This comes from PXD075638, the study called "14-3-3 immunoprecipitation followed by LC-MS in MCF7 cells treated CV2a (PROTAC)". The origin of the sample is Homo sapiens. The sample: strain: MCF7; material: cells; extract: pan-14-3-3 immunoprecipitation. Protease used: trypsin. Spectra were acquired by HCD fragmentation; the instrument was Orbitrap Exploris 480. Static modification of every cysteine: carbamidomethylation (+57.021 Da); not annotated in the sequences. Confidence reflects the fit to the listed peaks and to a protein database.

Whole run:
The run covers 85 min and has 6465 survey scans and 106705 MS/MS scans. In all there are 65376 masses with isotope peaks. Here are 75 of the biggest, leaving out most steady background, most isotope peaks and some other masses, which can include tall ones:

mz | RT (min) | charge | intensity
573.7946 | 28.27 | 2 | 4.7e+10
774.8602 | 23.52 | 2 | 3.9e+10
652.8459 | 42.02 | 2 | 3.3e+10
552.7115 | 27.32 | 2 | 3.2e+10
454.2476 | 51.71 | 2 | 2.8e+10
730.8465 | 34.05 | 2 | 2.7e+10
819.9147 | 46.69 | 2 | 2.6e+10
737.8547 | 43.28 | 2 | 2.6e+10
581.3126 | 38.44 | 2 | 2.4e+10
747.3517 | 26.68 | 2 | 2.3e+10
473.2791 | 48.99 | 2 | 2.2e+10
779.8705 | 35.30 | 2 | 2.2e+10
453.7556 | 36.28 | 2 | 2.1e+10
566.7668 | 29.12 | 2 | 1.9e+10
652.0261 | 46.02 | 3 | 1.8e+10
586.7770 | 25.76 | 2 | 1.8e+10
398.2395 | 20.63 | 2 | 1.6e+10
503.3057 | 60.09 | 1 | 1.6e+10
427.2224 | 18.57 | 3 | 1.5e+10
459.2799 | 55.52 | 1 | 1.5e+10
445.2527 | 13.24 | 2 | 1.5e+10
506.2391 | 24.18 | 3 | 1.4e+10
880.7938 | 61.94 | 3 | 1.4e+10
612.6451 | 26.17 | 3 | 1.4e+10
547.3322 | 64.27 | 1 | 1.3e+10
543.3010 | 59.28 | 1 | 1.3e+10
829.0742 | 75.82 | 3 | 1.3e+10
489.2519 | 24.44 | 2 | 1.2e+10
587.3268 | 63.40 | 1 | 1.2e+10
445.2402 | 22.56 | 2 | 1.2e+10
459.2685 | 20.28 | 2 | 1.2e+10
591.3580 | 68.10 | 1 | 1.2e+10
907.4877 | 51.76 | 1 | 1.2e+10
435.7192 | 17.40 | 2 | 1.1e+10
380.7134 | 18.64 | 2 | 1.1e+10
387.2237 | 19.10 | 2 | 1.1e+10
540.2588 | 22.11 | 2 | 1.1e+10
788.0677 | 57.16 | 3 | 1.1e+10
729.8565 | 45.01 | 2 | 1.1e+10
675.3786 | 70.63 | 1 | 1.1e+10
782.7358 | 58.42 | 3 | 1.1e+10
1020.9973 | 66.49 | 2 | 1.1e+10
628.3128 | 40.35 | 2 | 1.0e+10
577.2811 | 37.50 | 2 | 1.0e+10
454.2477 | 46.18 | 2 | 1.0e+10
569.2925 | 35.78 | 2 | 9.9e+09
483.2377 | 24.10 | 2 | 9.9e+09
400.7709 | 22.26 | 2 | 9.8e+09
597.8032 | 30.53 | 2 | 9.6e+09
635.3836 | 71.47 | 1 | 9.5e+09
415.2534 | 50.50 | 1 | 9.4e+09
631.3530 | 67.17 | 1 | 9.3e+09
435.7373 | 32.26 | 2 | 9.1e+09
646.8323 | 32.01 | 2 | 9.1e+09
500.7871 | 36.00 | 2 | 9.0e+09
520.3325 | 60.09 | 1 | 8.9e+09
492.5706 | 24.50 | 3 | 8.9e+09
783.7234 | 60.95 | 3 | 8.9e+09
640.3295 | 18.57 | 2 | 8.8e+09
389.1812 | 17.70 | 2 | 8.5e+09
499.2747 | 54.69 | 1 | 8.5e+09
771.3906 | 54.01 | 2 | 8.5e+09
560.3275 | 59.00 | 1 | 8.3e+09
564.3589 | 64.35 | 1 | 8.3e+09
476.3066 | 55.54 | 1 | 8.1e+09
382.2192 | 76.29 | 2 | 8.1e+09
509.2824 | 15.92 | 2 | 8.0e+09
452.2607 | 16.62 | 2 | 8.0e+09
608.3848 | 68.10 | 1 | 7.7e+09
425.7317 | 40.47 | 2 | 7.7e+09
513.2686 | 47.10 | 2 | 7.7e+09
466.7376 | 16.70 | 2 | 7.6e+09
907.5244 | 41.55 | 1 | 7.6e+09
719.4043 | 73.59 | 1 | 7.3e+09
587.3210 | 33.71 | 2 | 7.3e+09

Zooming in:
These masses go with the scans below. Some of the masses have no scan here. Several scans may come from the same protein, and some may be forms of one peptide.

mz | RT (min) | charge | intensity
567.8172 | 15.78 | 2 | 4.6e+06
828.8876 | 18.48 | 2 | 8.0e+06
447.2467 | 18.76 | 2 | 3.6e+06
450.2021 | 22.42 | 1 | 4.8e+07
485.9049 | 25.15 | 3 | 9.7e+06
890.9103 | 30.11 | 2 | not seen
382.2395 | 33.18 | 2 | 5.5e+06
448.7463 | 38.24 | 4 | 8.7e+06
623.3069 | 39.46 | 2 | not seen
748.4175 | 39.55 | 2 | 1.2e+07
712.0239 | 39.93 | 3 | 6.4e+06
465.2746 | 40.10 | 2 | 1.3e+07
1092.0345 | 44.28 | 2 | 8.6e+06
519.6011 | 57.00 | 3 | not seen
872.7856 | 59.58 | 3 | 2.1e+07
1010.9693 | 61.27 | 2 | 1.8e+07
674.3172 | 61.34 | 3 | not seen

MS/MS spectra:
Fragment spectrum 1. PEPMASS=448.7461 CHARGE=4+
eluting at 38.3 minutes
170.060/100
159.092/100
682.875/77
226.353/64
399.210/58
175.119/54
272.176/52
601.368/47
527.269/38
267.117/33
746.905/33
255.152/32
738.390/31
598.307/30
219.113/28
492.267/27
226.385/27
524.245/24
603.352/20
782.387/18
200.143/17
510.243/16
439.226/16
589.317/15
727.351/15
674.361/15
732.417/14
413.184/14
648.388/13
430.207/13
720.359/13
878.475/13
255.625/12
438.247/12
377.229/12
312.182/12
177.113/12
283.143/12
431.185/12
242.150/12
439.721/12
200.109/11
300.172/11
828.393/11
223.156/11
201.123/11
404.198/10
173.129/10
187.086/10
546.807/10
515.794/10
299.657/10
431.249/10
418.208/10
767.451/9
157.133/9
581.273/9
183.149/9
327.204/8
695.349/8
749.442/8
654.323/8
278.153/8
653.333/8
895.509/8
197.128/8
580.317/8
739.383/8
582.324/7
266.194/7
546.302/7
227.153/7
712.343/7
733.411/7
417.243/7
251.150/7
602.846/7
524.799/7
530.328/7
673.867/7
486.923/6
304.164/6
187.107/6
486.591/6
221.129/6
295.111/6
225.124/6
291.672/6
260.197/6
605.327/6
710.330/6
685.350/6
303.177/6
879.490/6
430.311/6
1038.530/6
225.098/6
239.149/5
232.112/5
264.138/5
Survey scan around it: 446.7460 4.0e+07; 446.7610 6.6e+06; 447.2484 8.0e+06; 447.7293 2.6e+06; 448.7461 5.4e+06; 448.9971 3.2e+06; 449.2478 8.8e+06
Fragment matches:
| m/z | ion |
|---|---|
| 159.092 | immonium W |
| 175.119 | y1 |
| 200.109 | y3(2+) |
| 225.098 | int SH |
| 242.150 | int LQ |
| 255.625 | y4-17(2+) |
| 264.138 | y4(2+) |
| 272.176 | a2 |
| 299.657 | y5(2+) |
| 300.172 | b2 |
| 312.182 | y2 |
| 399.210 | y3 |
| 417.243 | b7-18(2+) |
| 510.243 | y4-17 |
| 524.799 | b9-17(2+) |
| 527.269 | y4 |
| 589.317 | b10-17(2+) |
| 598.307 | y5 |
| 673.867 | y12-18(2+) |
| 674.361 | y12-17(2+) |
| 682.875 | y12(2+) |
| 710.330 | y6-17 |
| 727.351 | y6 |
| 738.390 | y13-17(2+) |
| 746.905 | y13(2+) |
| 828.393 | y7 |
| 1038.530 | y9 |
ID: WLQGLRPLTEAQSHR [firm, 99%]
Protein: Ral guanine nucleotide dissociation stimulator-like 2 (RGL2, O15211)

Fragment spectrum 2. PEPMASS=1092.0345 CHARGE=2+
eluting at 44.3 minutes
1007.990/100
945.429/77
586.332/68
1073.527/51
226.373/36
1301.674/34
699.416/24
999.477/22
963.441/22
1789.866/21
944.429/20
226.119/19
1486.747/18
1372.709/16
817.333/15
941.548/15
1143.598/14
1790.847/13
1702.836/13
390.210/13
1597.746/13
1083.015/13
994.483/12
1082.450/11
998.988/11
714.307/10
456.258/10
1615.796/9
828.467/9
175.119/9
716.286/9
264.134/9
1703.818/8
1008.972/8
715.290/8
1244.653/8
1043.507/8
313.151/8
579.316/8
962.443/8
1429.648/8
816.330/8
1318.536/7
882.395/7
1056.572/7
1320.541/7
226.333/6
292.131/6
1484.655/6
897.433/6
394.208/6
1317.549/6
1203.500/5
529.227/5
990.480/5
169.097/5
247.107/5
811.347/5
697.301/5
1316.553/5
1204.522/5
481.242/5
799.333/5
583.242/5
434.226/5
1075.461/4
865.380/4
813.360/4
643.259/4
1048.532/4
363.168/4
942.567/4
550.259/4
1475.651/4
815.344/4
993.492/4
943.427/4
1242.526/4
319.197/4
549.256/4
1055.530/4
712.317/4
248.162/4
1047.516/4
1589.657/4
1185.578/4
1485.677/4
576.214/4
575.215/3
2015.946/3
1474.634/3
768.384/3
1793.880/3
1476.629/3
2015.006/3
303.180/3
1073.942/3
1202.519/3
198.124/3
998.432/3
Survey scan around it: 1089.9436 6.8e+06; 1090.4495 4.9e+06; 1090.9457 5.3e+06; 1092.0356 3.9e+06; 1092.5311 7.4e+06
Fragment matches:
| m/z | ion |
|---|---|
| 169.097 | b2 |
| 175.119 | y1 |
| 198.124 | int PQ-28 |
| 226.119 | int PQ |
| 303.180 | y2 |
| 313.151 | int PQS |
| 390.210 | y3 |
| 394.208 | b4 |
| 481.242 | b5 |
| 529.227 | int PQSSE |
| 550.259 | b6-18 |
| 586.332 | y5 |
| 699.416 | y6 |
| 828.467 | y7 |
| 865.380 | b9-17 |
| 882.395 | b9 |
| 941.548 | y8 |
| 998.988 | y19-18(2+) |
| 999.477 | y19-17(2+) |
| 1007.990 | y19(2+) |
| 1043.507 | y20(2+) |
| 1056.572 | y9 |
| 1083.015 | prec-18(2+) |
| 1143.598 | y10 |
| 1242.526 | b13 |
| 1244.653 | y11 |
| 1301.674 | y12 |
| 1372.709 | y13 |
| 1484.655 | b15 |
| 1486.747 | y14 |
| 1597.746 | b16 |
| 1615.796 | y15 |
| 1702.836 | y16 |
| 1789.866 | y17 |
| 1793.880 | b18 |
ID: PAPQSSENAGTSDLELPVSQR [firm, 99%]
Protein: Rho GTPase-activating protein 21 (ARHGAP21, Q5T5U3)

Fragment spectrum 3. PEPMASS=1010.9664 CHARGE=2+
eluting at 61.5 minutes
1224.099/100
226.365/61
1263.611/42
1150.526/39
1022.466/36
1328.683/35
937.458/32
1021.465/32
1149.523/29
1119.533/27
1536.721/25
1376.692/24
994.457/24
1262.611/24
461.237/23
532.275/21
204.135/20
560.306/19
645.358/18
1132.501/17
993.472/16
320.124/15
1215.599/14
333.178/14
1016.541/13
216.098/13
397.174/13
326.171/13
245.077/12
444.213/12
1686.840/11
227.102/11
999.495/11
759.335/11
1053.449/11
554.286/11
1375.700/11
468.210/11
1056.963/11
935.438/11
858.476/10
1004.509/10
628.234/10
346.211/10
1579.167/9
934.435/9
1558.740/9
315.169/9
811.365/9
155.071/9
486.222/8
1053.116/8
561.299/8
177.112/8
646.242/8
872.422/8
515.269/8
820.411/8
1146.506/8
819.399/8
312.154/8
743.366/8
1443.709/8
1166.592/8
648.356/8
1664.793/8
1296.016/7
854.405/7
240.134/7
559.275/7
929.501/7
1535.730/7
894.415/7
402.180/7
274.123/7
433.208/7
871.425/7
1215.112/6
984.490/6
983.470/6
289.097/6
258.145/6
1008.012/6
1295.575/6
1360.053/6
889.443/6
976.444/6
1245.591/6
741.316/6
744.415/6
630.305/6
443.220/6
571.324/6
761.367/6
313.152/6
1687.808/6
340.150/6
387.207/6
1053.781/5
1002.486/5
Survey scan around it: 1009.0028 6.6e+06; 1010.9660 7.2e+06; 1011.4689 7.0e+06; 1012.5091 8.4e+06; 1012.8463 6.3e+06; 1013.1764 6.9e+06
Fragment matches:
| m/z | ion |
|---|---|
| 204.135 | y2 |
| 245.077 | b2 |
| 289.097 | int GAC |
| 315.169 | y3-18 |
| 333.178 | y3 |
| 340.150 | b3-18 |
| 387.207 | int CLL |
| 397.174 | b4-18 |
| 402.180 | int LGAC |
| 444.213 | y4-17 |
| 461.237 | y4 |
| 468.210 | b5-18 |
| 486.222 | b5 |
| 515.269 | int CLLQ |
| 560.306 | y5 |
| 759.335 | b7 |
| 819.399 | y7 |
| 854.405 | b8-18 |
| 872.422 | b8 |
| 934.435 | y8 |
| 935.438 | y8 13C |
| 1021.465 | y9 |
| 1022.466 | y9 13C |
| 1132.501 | y10-17 |
| 1149.523 | y10 |
| 1150.526 | y10 13C |
| 1245.591 | y11-17 |
| 1262.611 | y11 |
| 1375.700 | y12 |
| 1535.730 | y13 |
ID: EDLGACLLQSDCVVQEGK [firm, 99%]
Protein: Cytochrome c oxidase assembly factor 5 (COA5, Q86WW8)

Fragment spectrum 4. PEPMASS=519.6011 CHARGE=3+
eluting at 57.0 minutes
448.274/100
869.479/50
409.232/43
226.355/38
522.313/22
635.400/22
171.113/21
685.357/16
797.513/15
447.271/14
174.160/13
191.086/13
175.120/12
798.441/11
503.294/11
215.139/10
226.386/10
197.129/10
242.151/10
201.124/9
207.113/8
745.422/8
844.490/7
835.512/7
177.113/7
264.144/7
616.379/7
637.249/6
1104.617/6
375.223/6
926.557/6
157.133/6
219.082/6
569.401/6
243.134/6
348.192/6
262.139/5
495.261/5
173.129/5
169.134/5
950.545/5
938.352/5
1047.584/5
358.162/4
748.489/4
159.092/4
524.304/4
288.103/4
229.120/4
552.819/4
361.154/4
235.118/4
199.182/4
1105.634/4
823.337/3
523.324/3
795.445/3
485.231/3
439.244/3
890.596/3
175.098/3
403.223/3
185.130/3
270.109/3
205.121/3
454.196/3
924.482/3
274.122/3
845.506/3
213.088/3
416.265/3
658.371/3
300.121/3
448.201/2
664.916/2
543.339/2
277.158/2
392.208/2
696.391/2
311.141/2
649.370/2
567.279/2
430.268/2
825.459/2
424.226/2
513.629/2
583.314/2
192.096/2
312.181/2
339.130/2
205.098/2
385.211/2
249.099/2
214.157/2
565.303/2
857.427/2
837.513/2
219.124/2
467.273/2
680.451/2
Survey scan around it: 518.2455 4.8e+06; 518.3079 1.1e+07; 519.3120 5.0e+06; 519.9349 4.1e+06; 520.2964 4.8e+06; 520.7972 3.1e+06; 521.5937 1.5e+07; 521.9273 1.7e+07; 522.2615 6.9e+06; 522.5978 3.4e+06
Fragment matches:
| m/z | ion |
|---|---|
| 175.120 | y1 |
| 191.086 | a2 |
| 205.121 | y3(2+) |
| 219.082 | b2 |
| 270.109 | int GPD |
| 288.103 | b3-18 |
| 300.121 | int PDS |
| 312.181 | y2 |
| 392.208 | y3-17 |
| 409.232 | y3 |
| 522.313 | y4 |
| 524.304 | y9(2+) |
| 552.819 | y10(2+) |
| 635.400 | y5 |
| 748.489 | y6 |
| 835.512 | y7 |
| 950.545 | y8 |
| 1047.584 | y9 |
| 1104.617 | y10 |
ID: MSSFGPDSLLLPHR [firm, 99%]
Protein: E3 ubiquitin-protein ligase HERC2 (HERC2, O95714)
Probably co-isolated: AVALYFIDK/2 at m/z 520.30, with b2 171.113, b3 242.151, y2 262.139, y3 375.223, y5 685.357, y6 798.441, y7 869.479

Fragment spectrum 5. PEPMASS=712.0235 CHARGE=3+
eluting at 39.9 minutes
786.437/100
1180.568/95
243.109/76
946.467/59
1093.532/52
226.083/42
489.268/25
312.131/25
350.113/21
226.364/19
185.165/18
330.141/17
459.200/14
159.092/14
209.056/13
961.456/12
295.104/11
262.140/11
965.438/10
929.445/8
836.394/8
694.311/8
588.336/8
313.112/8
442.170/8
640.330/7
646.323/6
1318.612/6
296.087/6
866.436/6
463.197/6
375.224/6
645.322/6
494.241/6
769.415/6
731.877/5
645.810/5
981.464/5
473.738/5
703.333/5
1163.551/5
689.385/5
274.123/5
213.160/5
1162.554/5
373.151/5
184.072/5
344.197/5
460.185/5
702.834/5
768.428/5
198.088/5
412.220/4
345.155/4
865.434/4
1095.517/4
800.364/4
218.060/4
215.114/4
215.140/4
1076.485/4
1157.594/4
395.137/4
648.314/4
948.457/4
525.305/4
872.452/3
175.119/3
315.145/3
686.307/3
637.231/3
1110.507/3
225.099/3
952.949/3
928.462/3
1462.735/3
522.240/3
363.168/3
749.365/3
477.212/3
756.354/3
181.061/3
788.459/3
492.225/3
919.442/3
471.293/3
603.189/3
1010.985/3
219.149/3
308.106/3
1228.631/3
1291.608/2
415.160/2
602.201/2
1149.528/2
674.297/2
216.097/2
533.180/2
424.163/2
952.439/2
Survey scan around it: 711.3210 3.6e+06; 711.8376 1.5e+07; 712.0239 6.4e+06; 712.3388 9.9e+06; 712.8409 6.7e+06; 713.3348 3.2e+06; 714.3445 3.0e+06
Fragment matches: no ion series assigned
ID: no reliable match

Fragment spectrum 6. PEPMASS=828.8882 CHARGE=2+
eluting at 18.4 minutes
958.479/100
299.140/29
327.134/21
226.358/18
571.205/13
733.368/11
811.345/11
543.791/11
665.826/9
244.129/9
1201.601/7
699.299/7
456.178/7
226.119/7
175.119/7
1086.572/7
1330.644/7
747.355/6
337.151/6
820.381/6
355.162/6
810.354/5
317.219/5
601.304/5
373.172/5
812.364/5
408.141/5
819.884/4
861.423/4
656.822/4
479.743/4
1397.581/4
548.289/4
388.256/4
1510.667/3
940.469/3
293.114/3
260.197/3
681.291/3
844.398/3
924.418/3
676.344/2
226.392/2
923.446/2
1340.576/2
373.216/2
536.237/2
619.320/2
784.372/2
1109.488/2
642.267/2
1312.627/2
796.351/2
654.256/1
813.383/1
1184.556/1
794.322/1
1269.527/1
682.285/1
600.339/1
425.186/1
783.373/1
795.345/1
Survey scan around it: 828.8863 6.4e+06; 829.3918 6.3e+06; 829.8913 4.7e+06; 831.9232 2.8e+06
Fragment matches:
| m/z | ion |
|---|---|
| 226.119 | int PQ |
| 244.129 | int DK |
| 260.197 | y2 |
| 293.114 | int YE |
| 299.140 | a2 |
| 317.219 | y3 |
| 327.134 | b2 |
| 355.162 | int EDK-18 |
| 373.172 | int EDK |
| 388.256 | y4 |
| 408.141 | int YED |
| 456.178 | b3 |
| 479.743 | y10(2+) |
| 536.237 | int YEDK |
| 543.791 | y11(2+) |
| 548.289 | y5 |
| 571.205 | b4 |
| 601.304 | y12(2+) |
| 619.320 | y6 |
| 656.822 | y13-18(2+) |
| 665.826 | y13(2+) |
| 676.344 | y7 |
| 681.291 | b5-18 |
| 699.299 | b5 |
| 733.368 | y8 |
| 747.355 | y14(2+) |
| 796.351 | b6 |
| 819.884 | prec-18(2+) |
| 820.381 | prec-17(2+) |
| 844.398 | y9-17 |
| 861.423 | y9 |
| 924.418 | b7 |
| 958.479 | y10 |
| 1086.572 | y11 |
| 1109.488 | b10 |
| 1201.601 | y12 |
| 1269.527 | b11 |
| 1312.627 | y13-18 |
| 1330.644 | y13 |
| 1397.581 | b13 |
| 1510.667 | b14 |
ID: YYEDKPQGGACAGLK [firm, 99%]
Protein: Cytochrome c oxidase assembly factor 5 (COA5, Q86WW8)

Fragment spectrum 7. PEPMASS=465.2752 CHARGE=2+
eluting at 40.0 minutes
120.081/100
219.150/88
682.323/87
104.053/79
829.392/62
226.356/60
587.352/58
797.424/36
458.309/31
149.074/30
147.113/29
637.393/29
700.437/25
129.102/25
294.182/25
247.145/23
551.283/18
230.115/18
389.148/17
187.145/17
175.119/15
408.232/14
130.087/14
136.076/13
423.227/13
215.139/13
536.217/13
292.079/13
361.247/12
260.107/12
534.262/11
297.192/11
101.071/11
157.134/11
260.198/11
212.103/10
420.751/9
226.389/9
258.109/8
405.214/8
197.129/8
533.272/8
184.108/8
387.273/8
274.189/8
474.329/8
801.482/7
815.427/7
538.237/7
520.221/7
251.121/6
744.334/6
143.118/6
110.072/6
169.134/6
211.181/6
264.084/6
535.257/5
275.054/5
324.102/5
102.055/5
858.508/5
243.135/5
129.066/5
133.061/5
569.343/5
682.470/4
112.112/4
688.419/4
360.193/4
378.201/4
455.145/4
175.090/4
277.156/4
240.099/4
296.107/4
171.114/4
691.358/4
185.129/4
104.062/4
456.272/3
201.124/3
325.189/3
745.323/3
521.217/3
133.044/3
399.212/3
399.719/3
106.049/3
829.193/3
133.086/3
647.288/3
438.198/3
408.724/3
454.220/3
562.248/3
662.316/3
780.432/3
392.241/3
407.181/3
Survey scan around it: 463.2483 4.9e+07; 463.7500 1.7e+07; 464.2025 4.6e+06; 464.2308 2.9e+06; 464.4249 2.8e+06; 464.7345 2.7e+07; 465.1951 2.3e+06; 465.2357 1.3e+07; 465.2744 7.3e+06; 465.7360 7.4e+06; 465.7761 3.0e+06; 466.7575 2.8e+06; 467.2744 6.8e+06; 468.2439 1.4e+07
Fragment matches:
| m/z | ion |
|---|---|
| 101.071 | a2 |
| 102.055 | immonium E |
| 129.066 | b2 |
| 175.119 | y1 |
| 212.103 | b3-18 |
| 230.115 | b3 |
| 274.189 | y2 |
| 294.182 | y5(2+) |
| 325.189 | b4-18 |
| 387.273 | y3 |
| 392.241 | y7-18(2+) |
| 420.751 | y8-18(2+) |
| 456.272 | prec-18(2+) |
| 458.309 | y4 |
| 569.343 | y5-18 |
| 587.352 | y5 |
| 700.437 | y6 |
| 801.482 | y7 |
| 858.508 | y8 |
ID: AGTLEALVR [firm, 99%]
Protein: Ral guanine nucleotide dissociation stimulator-like 2 (RGL2, O15211)

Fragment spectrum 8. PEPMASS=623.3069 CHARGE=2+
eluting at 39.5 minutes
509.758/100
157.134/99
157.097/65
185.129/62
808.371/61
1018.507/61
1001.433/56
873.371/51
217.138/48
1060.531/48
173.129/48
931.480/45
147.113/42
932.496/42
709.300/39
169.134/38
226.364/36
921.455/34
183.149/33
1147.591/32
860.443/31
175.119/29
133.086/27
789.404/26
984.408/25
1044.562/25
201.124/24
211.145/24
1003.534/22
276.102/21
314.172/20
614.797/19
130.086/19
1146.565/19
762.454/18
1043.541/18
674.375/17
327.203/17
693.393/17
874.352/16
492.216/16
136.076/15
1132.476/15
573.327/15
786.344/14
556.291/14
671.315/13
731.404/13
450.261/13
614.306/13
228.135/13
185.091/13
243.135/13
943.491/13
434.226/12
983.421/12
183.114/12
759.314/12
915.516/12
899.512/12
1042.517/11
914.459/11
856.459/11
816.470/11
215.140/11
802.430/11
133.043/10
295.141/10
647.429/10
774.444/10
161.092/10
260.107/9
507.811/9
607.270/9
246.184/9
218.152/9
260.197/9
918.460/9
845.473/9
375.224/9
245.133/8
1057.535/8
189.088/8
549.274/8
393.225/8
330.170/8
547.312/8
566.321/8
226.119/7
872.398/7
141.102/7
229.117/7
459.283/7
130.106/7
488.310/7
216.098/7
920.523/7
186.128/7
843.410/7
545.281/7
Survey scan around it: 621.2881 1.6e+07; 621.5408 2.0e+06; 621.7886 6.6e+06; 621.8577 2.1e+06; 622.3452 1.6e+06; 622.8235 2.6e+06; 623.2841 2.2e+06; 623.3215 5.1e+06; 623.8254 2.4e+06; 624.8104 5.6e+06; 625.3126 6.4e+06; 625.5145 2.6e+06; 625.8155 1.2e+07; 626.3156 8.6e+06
Fragment matches:
| m/z | ion |
|---|---|
| 133.043 | a1 |
| 175.119 | y1 |
| 450.261 | y7(2+) |
| 614.306 | prec-18(2+) |
| 614.797 | prec-17(2+) |
| 647.429 | y5 |
| 762.454 | y6 |
| 899.512 | y7 |
ID: CGEHDVLIFR [good, 90%]
Protein: Ras GTPase-activating protein nGAP (RASAL2, Q9UJF2)
Probably co-isolated: ALEAANGELEVK/2 at m/z 622.33, with y1 147.113, b2 185.129, y2 246.184, b3 314.172, y3 375.224, y4 488.310, y6 674.375

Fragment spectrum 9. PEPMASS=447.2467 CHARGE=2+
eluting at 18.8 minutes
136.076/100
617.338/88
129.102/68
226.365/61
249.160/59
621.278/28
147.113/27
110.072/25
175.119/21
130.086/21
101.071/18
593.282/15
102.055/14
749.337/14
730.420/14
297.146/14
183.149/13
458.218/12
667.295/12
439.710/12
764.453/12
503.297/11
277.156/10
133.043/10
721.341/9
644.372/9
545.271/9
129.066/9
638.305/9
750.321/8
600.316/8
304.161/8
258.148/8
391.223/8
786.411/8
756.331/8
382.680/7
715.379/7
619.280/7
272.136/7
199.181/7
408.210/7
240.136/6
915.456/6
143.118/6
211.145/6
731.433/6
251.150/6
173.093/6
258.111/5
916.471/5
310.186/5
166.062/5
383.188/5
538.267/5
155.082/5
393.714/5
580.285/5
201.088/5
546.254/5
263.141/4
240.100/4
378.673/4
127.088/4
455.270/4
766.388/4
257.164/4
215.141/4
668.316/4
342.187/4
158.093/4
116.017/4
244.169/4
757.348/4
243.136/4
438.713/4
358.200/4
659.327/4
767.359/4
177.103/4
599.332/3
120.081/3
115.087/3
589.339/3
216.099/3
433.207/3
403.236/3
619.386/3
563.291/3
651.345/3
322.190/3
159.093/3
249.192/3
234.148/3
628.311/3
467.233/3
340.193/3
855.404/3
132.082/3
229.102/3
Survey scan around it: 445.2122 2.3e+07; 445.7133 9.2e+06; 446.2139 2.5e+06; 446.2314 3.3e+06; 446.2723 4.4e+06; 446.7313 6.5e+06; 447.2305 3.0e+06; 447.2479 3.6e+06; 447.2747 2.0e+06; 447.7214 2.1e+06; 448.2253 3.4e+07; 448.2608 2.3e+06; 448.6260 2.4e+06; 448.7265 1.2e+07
Fragment matches:
| m/z | ion |
|---|---|
| 101.071 | immonium Q |
| 136.076 | immonium Y |
| 158.093 | y1-17 |
| 175.119 | y1 |
| 249.160 | a2 |
| 277.156 | b2 |
| 503.297 | y4 |
| 599.332 | y5-18 |
| 600.316 | y5-17 |
| 617.338 | y5 |
| 730.420 | y6 |
ID: YINSQLR [good, 90%]
Protein: E3 ubiquitin-protein ligase HERC2 (HERC2, O95714) (or a close relative)
Probably co-isolated: IKEQCPLEAGLHSSSK/4 at m/z 446.73, with y1 147.113, y4 408.210, y5 545.271, y7 715.379, y8 786.411, y9 915.456

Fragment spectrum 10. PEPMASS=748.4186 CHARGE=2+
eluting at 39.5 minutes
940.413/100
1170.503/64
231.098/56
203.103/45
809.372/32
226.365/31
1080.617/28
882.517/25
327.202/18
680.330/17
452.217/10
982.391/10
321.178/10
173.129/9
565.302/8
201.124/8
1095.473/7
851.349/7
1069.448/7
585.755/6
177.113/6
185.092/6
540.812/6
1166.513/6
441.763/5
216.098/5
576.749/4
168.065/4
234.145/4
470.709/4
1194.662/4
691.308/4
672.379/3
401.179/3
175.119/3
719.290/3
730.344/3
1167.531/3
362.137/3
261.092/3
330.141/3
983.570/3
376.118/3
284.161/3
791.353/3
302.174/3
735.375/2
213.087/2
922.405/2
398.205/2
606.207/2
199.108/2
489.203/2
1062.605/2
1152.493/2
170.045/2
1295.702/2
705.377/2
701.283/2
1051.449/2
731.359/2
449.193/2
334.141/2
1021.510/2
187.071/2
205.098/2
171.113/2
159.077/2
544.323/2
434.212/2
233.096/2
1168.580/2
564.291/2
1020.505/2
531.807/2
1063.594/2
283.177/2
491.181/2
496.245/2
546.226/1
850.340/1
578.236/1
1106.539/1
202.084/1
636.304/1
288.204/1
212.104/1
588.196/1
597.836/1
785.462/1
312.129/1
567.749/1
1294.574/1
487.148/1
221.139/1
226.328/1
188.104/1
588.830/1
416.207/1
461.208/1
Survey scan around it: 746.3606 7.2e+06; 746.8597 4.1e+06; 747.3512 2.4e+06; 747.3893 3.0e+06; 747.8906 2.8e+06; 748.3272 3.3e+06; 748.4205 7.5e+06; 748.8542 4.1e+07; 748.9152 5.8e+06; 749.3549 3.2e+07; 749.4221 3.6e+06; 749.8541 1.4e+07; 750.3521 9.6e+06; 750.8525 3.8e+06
Fragment matches:
| m/z | ion |
|---|---|
| 173.129 | a2 |
| 175.119 | y1 |
| 201.124 | b2 |
| 284.161 | b3-18 |
| 288.204 | y2 |
| 302.174 | b3 |
| 398.205 | b4-18 |
| 441.763 | y7(2+) |
| 496.245 | b5-17 |
| 531.807 | y9-18(2+) |
| 540.812 | y9(2+) |
| 544.323 | y4 |
| 588.830 | y10-18(2+) |
| 597.836 | y10(2+) |
| 672.379 | y5 |
| 785.462 | y6 |
| 882.517 | y7 |
| 983.570 | y8 |
| 1062.605 | y9-18 |
| 1063.594 | y9-17 |
| 1080.617 | y9 |
| 1194.662 | y10 |
| 1295.702 | y11 |
ID: SLTNPTPIQQQLR [firm, 99%]
Protein: Ras GTPase-activating protein nGAP (RASAL2, Q9UJF2)

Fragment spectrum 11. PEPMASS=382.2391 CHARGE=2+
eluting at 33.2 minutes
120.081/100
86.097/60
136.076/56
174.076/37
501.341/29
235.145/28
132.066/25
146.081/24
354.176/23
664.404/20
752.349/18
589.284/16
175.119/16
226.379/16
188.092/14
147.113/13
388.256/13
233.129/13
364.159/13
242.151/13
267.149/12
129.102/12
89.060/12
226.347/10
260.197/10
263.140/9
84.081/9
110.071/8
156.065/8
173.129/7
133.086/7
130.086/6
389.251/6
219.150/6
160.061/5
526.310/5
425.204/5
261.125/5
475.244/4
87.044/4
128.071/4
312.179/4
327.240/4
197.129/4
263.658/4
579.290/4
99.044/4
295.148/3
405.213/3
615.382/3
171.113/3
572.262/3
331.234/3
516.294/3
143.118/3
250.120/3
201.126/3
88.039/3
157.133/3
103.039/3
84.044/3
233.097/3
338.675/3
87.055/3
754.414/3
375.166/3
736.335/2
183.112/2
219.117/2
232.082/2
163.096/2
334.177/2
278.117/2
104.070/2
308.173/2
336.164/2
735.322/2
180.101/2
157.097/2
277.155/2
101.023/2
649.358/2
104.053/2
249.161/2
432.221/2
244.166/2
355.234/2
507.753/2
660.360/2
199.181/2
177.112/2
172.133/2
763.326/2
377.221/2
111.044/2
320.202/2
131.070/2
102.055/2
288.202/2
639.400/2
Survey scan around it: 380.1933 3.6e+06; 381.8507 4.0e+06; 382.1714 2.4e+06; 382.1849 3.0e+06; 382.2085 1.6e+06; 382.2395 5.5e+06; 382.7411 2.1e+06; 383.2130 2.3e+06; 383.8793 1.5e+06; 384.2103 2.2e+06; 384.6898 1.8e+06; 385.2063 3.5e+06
Fragment matches:
| m/z | ion |
|---|---|
| 84.081 | immonium K-17 |
| 86.097 | immonium L/I |
| 129.102 | y1-18 |
| 130.086 | y1-17 |
| 136.076 | immonium Y |
| 147.113 | y1 |
| 235.145 | a2 |
| 242.151 | int LGA |
| 260.197 | y2 |
| 263.140 | b2 |
| 331.234 | y3 |
| 334.177 | int YLG |
| 355.234 | int LGAL |
| 388.256 | y4 |
| 405.213 | int YLGA |
| 501.341 | y5 |
| 664.404 | y6 |
ID: VYLGALK [good, 95%]
Protein: Pre-mRNA-processing-splicing factor 8 (PRPF8, Q6P2Q9)

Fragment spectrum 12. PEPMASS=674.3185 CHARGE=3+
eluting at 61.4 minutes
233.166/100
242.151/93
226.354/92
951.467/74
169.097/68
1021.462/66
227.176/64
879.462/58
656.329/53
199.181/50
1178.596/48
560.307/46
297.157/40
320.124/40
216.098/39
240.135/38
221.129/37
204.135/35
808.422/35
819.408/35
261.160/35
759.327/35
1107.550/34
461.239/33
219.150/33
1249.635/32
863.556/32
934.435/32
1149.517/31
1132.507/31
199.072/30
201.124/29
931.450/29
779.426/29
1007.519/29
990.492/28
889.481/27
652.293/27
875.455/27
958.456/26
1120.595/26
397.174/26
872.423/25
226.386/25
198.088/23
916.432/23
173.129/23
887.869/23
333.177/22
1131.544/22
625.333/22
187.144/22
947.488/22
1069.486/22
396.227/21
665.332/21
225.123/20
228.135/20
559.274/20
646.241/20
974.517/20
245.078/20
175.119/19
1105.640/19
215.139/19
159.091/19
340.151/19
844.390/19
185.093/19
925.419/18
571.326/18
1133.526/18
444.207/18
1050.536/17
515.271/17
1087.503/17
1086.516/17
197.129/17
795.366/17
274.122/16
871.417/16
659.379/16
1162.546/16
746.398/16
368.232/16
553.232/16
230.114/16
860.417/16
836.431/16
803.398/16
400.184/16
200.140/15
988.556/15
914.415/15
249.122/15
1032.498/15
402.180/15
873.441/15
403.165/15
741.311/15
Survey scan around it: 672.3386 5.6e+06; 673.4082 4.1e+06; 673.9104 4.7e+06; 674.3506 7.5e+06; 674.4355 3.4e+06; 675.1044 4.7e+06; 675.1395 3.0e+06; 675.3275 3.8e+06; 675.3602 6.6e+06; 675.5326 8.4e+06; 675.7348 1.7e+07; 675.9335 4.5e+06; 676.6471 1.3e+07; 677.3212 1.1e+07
The same neutral mass as scan 3, in a different charge state and at about the same time. Shared peaks include scan 3's y2, y3, y4, y5, y7, y8, y9 and y10.
Fragment matches:
| m/z | ion |
|---|---|
| 204.135 | y2 |
| 242.151 | int LGA |
| 245.078 | b2 |
| 333.177 | y3 |
| 340.151 | b3-18 |
| 397.174 | b4-18 |
| 402.180 | int LGAC |
| 444.207 | y4-17 |
| 461.239 | y4 |
| 515.271 | int CLLQ |
| 560.307 | y5 |
| 659.379 | y6 |
| 759.327 | b7 |
| 795.366 | y14-17(2+) |
| 819.408 | y7 |
| 872.423 | b8 |
| 916.432 | y8-18 |
| 934.435 | y8 |
| 1021.462 | y9 |
| 1069.486 | b10-18 |
| 1087.503 | b10 |
| 1132.507 | y10-17 |
| 1149.517 | y10 |
ID: EDLGACLLQSDCVVQEGK [firm, 99%]
Protein: Cytochrome c oxidase assembly factor 5 (COA5, Q86WW8)

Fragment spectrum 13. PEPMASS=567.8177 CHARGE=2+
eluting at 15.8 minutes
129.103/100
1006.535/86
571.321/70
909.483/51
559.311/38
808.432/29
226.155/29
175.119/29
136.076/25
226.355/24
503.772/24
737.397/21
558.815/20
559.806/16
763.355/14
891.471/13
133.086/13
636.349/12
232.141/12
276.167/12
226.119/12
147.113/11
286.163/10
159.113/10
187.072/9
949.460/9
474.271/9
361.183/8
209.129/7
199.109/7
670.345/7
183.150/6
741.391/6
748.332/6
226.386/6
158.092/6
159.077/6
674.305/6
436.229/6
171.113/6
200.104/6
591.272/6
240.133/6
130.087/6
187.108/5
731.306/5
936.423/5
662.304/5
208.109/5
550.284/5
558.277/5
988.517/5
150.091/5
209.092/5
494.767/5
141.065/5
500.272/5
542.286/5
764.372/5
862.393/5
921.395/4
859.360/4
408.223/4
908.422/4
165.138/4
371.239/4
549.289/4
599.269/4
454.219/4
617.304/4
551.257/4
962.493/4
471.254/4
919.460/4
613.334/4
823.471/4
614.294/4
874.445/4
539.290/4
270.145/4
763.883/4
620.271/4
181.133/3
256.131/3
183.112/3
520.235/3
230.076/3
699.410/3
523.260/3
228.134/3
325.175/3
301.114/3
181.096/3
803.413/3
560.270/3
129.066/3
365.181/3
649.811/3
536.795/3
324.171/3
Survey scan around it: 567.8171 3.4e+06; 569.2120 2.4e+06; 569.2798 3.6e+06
Fragment matches:
| m/z | ion |
|---|---|
| 158.092 | y1-17 |
| 175.119 | y1 |
| 209.129 | b2-17 |
| 226.155 | b2 |
| 270.145 | b6-17(2+) |
| 494.767 | y10-18(2+) |
| 503.772 | y10(2+) |
| 558.815 | prec-18(2+) |
| 559.311 | prec-17(2+) |
| 636.349 | y6 |
| 737.397 | y7 |
| 808.432 | y8 |
| 891.471 | y9-18 |
| 909.483 | y9 |
| 988.517 | y10-18 |
| 1006.535 | y10 |
ID: KPTATGTFGVR [firm, 99%]
Protein: Rho GTPase-activating protein 21 (ARHGAP21, Q5T5U3)

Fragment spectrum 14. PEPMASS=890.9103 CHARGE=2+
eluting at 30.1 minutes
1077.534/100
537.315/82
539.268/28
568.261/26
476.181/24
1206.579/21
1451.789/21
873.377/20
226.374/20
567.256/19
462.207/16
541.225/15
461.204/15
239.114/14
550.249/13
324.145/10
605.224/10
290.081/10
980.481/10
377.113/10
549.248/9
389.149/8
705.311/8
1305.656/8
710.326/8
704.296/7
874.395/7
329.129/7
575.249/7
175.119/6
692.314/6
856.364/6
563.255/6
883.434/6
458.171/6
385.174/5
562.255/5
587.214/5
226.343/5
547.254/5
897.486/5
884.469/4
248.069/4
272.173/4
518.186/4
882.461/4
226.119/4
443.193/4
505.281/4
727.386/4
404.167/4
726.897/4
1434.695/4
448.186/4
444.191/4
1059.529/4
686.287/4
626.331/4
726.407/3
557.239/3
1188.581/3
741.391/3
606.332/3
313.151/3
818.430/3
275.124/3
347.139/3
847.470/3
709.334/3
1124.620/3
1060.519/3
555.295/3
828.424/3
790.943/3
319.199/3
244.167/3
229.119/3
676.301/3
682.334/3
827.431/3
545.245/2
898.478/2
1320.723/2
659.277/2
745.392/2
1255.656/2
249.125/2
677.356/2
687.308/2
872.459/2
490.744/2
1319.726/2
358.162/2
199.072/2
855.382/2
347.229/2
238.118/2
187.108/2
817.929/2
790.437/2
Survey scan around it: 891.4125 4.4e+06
Fragment matches:
| m/z | ion |
|---|---|
| 175.119 | y1 |
| 187.108 | b2 |
| 229.119 | int EV |
| 248.069 | int SC |
| 272.173 | y2 |
| 290.081 | int CE |
| 329.129 | b3-18 |
| 347.139 | b3 |
| 358.162 | int EVE |
| 377.113 | int SCE |
| 389.149 | int CEV |
| 448.186 | a4 |
| 458.171 | b4-18 |
| 476.181 | b4 |
| 490.744 | y10(2+) |
| 537.315 | y5 |
| 539.268 | y11(2+) |
| 541.225 | int PPGSSD |
| 547.254 | a5 |
| 557.239 | b5-18 |
| 575.249 | b5 |
| 676.301 | a6 |
| 686.287 | b6-18 |
| 704.296 | b6 |
| 709.334 | y14-17(2+) |
| 883.434 | y9 |
| 980.481 | y10 |
| 1059.529 | y11-18 |
| 1077.534 | y11 |
| 1206.579 | y12 |
| 1305.656 | y13 |
| 1434.695 | y14 |
ID: VSCEVEPPGSSDPPAPR [firm, 99%]
Protein: Ral guanine nucleotide dissociation stimulator-like 2 (RGL2, O15211)

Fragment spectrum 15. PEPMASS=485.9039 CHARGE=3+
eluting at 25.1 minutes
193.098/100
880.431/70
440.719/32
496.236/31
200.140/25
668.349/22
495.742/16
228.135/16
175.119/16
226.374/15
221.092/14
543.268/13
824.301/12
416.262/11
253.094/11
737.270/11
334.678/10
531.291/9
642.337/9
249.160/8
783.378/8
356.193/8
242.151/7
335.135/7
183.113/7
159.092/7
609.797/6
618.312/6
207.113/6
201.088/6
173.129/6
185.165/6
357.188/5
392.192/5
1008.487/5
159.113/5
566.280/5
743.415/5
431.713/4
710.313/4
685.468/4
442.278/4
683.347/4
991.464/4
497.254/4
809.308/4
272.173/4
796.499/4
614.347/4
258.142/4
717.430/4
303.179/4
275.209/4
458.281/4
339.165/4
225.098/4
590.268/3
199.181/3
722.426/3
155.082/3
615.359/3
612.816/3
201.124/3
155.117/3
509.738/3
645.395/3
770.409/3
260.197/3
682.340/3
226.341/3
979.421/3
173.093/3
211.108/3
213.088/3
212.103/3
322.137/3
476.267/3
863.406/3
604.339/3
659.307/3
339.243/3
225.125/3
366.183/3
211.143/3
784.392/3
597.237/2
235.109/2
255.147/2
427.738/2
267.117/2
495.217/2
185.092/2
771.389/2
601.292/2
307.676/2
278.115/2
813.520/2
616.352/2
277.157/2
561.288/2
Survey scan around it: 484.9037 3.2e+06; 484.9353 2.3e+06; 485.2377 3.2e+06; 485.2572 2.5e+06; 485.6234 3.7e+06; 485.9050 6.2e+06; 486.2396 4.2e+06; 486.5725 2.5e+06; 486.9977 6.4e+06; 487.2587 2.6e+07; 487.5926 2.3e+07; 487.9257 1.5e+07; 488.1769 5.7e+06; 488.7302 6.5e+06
Fragment matches:
| m/z | ion |
|---|---|
| 175.119 | y1 |
| 185.092 | int PD-28 |
| 193.098 | a2 |
| 200.140 | int NL-28 |
| 213.088 | int PD |
| 221.092 | b2 |
| 225.098 | int DH-28 |
| 228.135 | int NL |
| 242.151 | int LQ |
| 253.094 | int DH |
| 278.115 | int YN |
| 303.179 | y2 |
| 334.678 | y5(2+) |
| 335.135 | b3 |
| 356.193 | int NLQ |
| 392.192 | y6(2+) |
| 416.262 | y3 |
| 431.713 | y7-18(2+) |
| 440.719 | y7(2+) |
| 495.742 | y8-18(2+) |
| 496.236 | y8-17(2+) |
| 531.291 | y4 |
| 561.288 | y9(2+) |
| 609.797 | y10-17(2+) |
| 618.312 | y10(2+) |
| 668.349 | y5 |
| 783.378 | y6 |
| 863.406 | y7-17 |
| 880.431 | y7 |
| 991.464 | y8-17 |
| 1008.487 | y8 |
ID: GYNLQPDHDIQR [firm, 99%]
Protein: Ral guanine nucleotide dissociation stimulator-like 2 (RGL2, O15211)

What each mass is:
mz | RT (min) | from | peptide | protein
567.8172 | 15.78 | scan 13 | KPTATGTFGVR | ARHGAP21
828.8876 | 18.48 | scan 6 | YYEDKPQGGACAGLK | COA5
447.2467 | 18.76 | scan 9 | YINSQLR | HERC2 (or a close relative)
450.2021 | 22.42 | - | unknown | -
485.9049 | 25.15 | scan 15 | GYNLQPDHDIQR | RGL2
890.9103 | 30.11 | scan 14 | VSCEVEPPGSSDPPAPR | RGL2
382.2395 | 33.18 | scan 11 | VYLGALK | PRPF8
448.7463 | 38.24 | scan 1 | WLQGLRPLTEAQSHR | RGL2
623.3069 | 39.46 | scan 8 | CGEHDVLIFR | RASAL2
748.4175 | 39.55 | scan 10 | SLTNPTPIQQQLR | RASAL2
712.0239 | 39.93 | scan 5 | unknown | -
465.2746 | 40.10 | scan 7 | AGTLEALVR | RGL2
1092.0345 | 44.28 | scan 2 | PAPQSSENAGTSDLELPVSQR | ARHGAP21
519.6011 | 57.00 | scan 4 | MSSFGPDSLLLPHR | HERC2
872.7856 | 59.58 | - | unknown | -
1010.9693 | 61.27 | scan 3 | EDLGACLLQSDCVVQEGK | COA5
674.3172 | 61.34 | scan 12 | EDLGACLLQSDCVVQEGK | COA5

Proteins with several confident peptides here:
- Scans 1, 7, 14 and 15: 4 peptides of Ral guanine nucleotide dissociation stimulator-like 2 (RGL2, O15211). These scans cover residues 94-102 and 479-522 of its 777 residues.
- Scans 2 and 13: 2 peptides of Rho GTPase-activating protein 21 (ARHGAP21, Q5T5U3). These scans cover residues 692-712 and 1138-1148 of its 1958 residues.
- Scans 3, 6 and 12: 2 peptides of Cytochrome c oxidase assembly factor 5 (COA5, Q86WW8). These scans cover residues 4-36 of its 74 residues.
- Scans 4 and 9: 2 peptides of E3 ubiquitin-protein ligase HERC2 (HERC2, O95714). These scans cover residues 2166-2172 and 4451-4464 of its 4834 residues. 1 of the peptides could also come from a close relative.
- Scans 8 and 10: 2 peptides of Ras GTPase-activating protein nGAP (RASAL2, Q9UJF2). These scans cover residues 360-369 and 615-627 of its 1139 residues.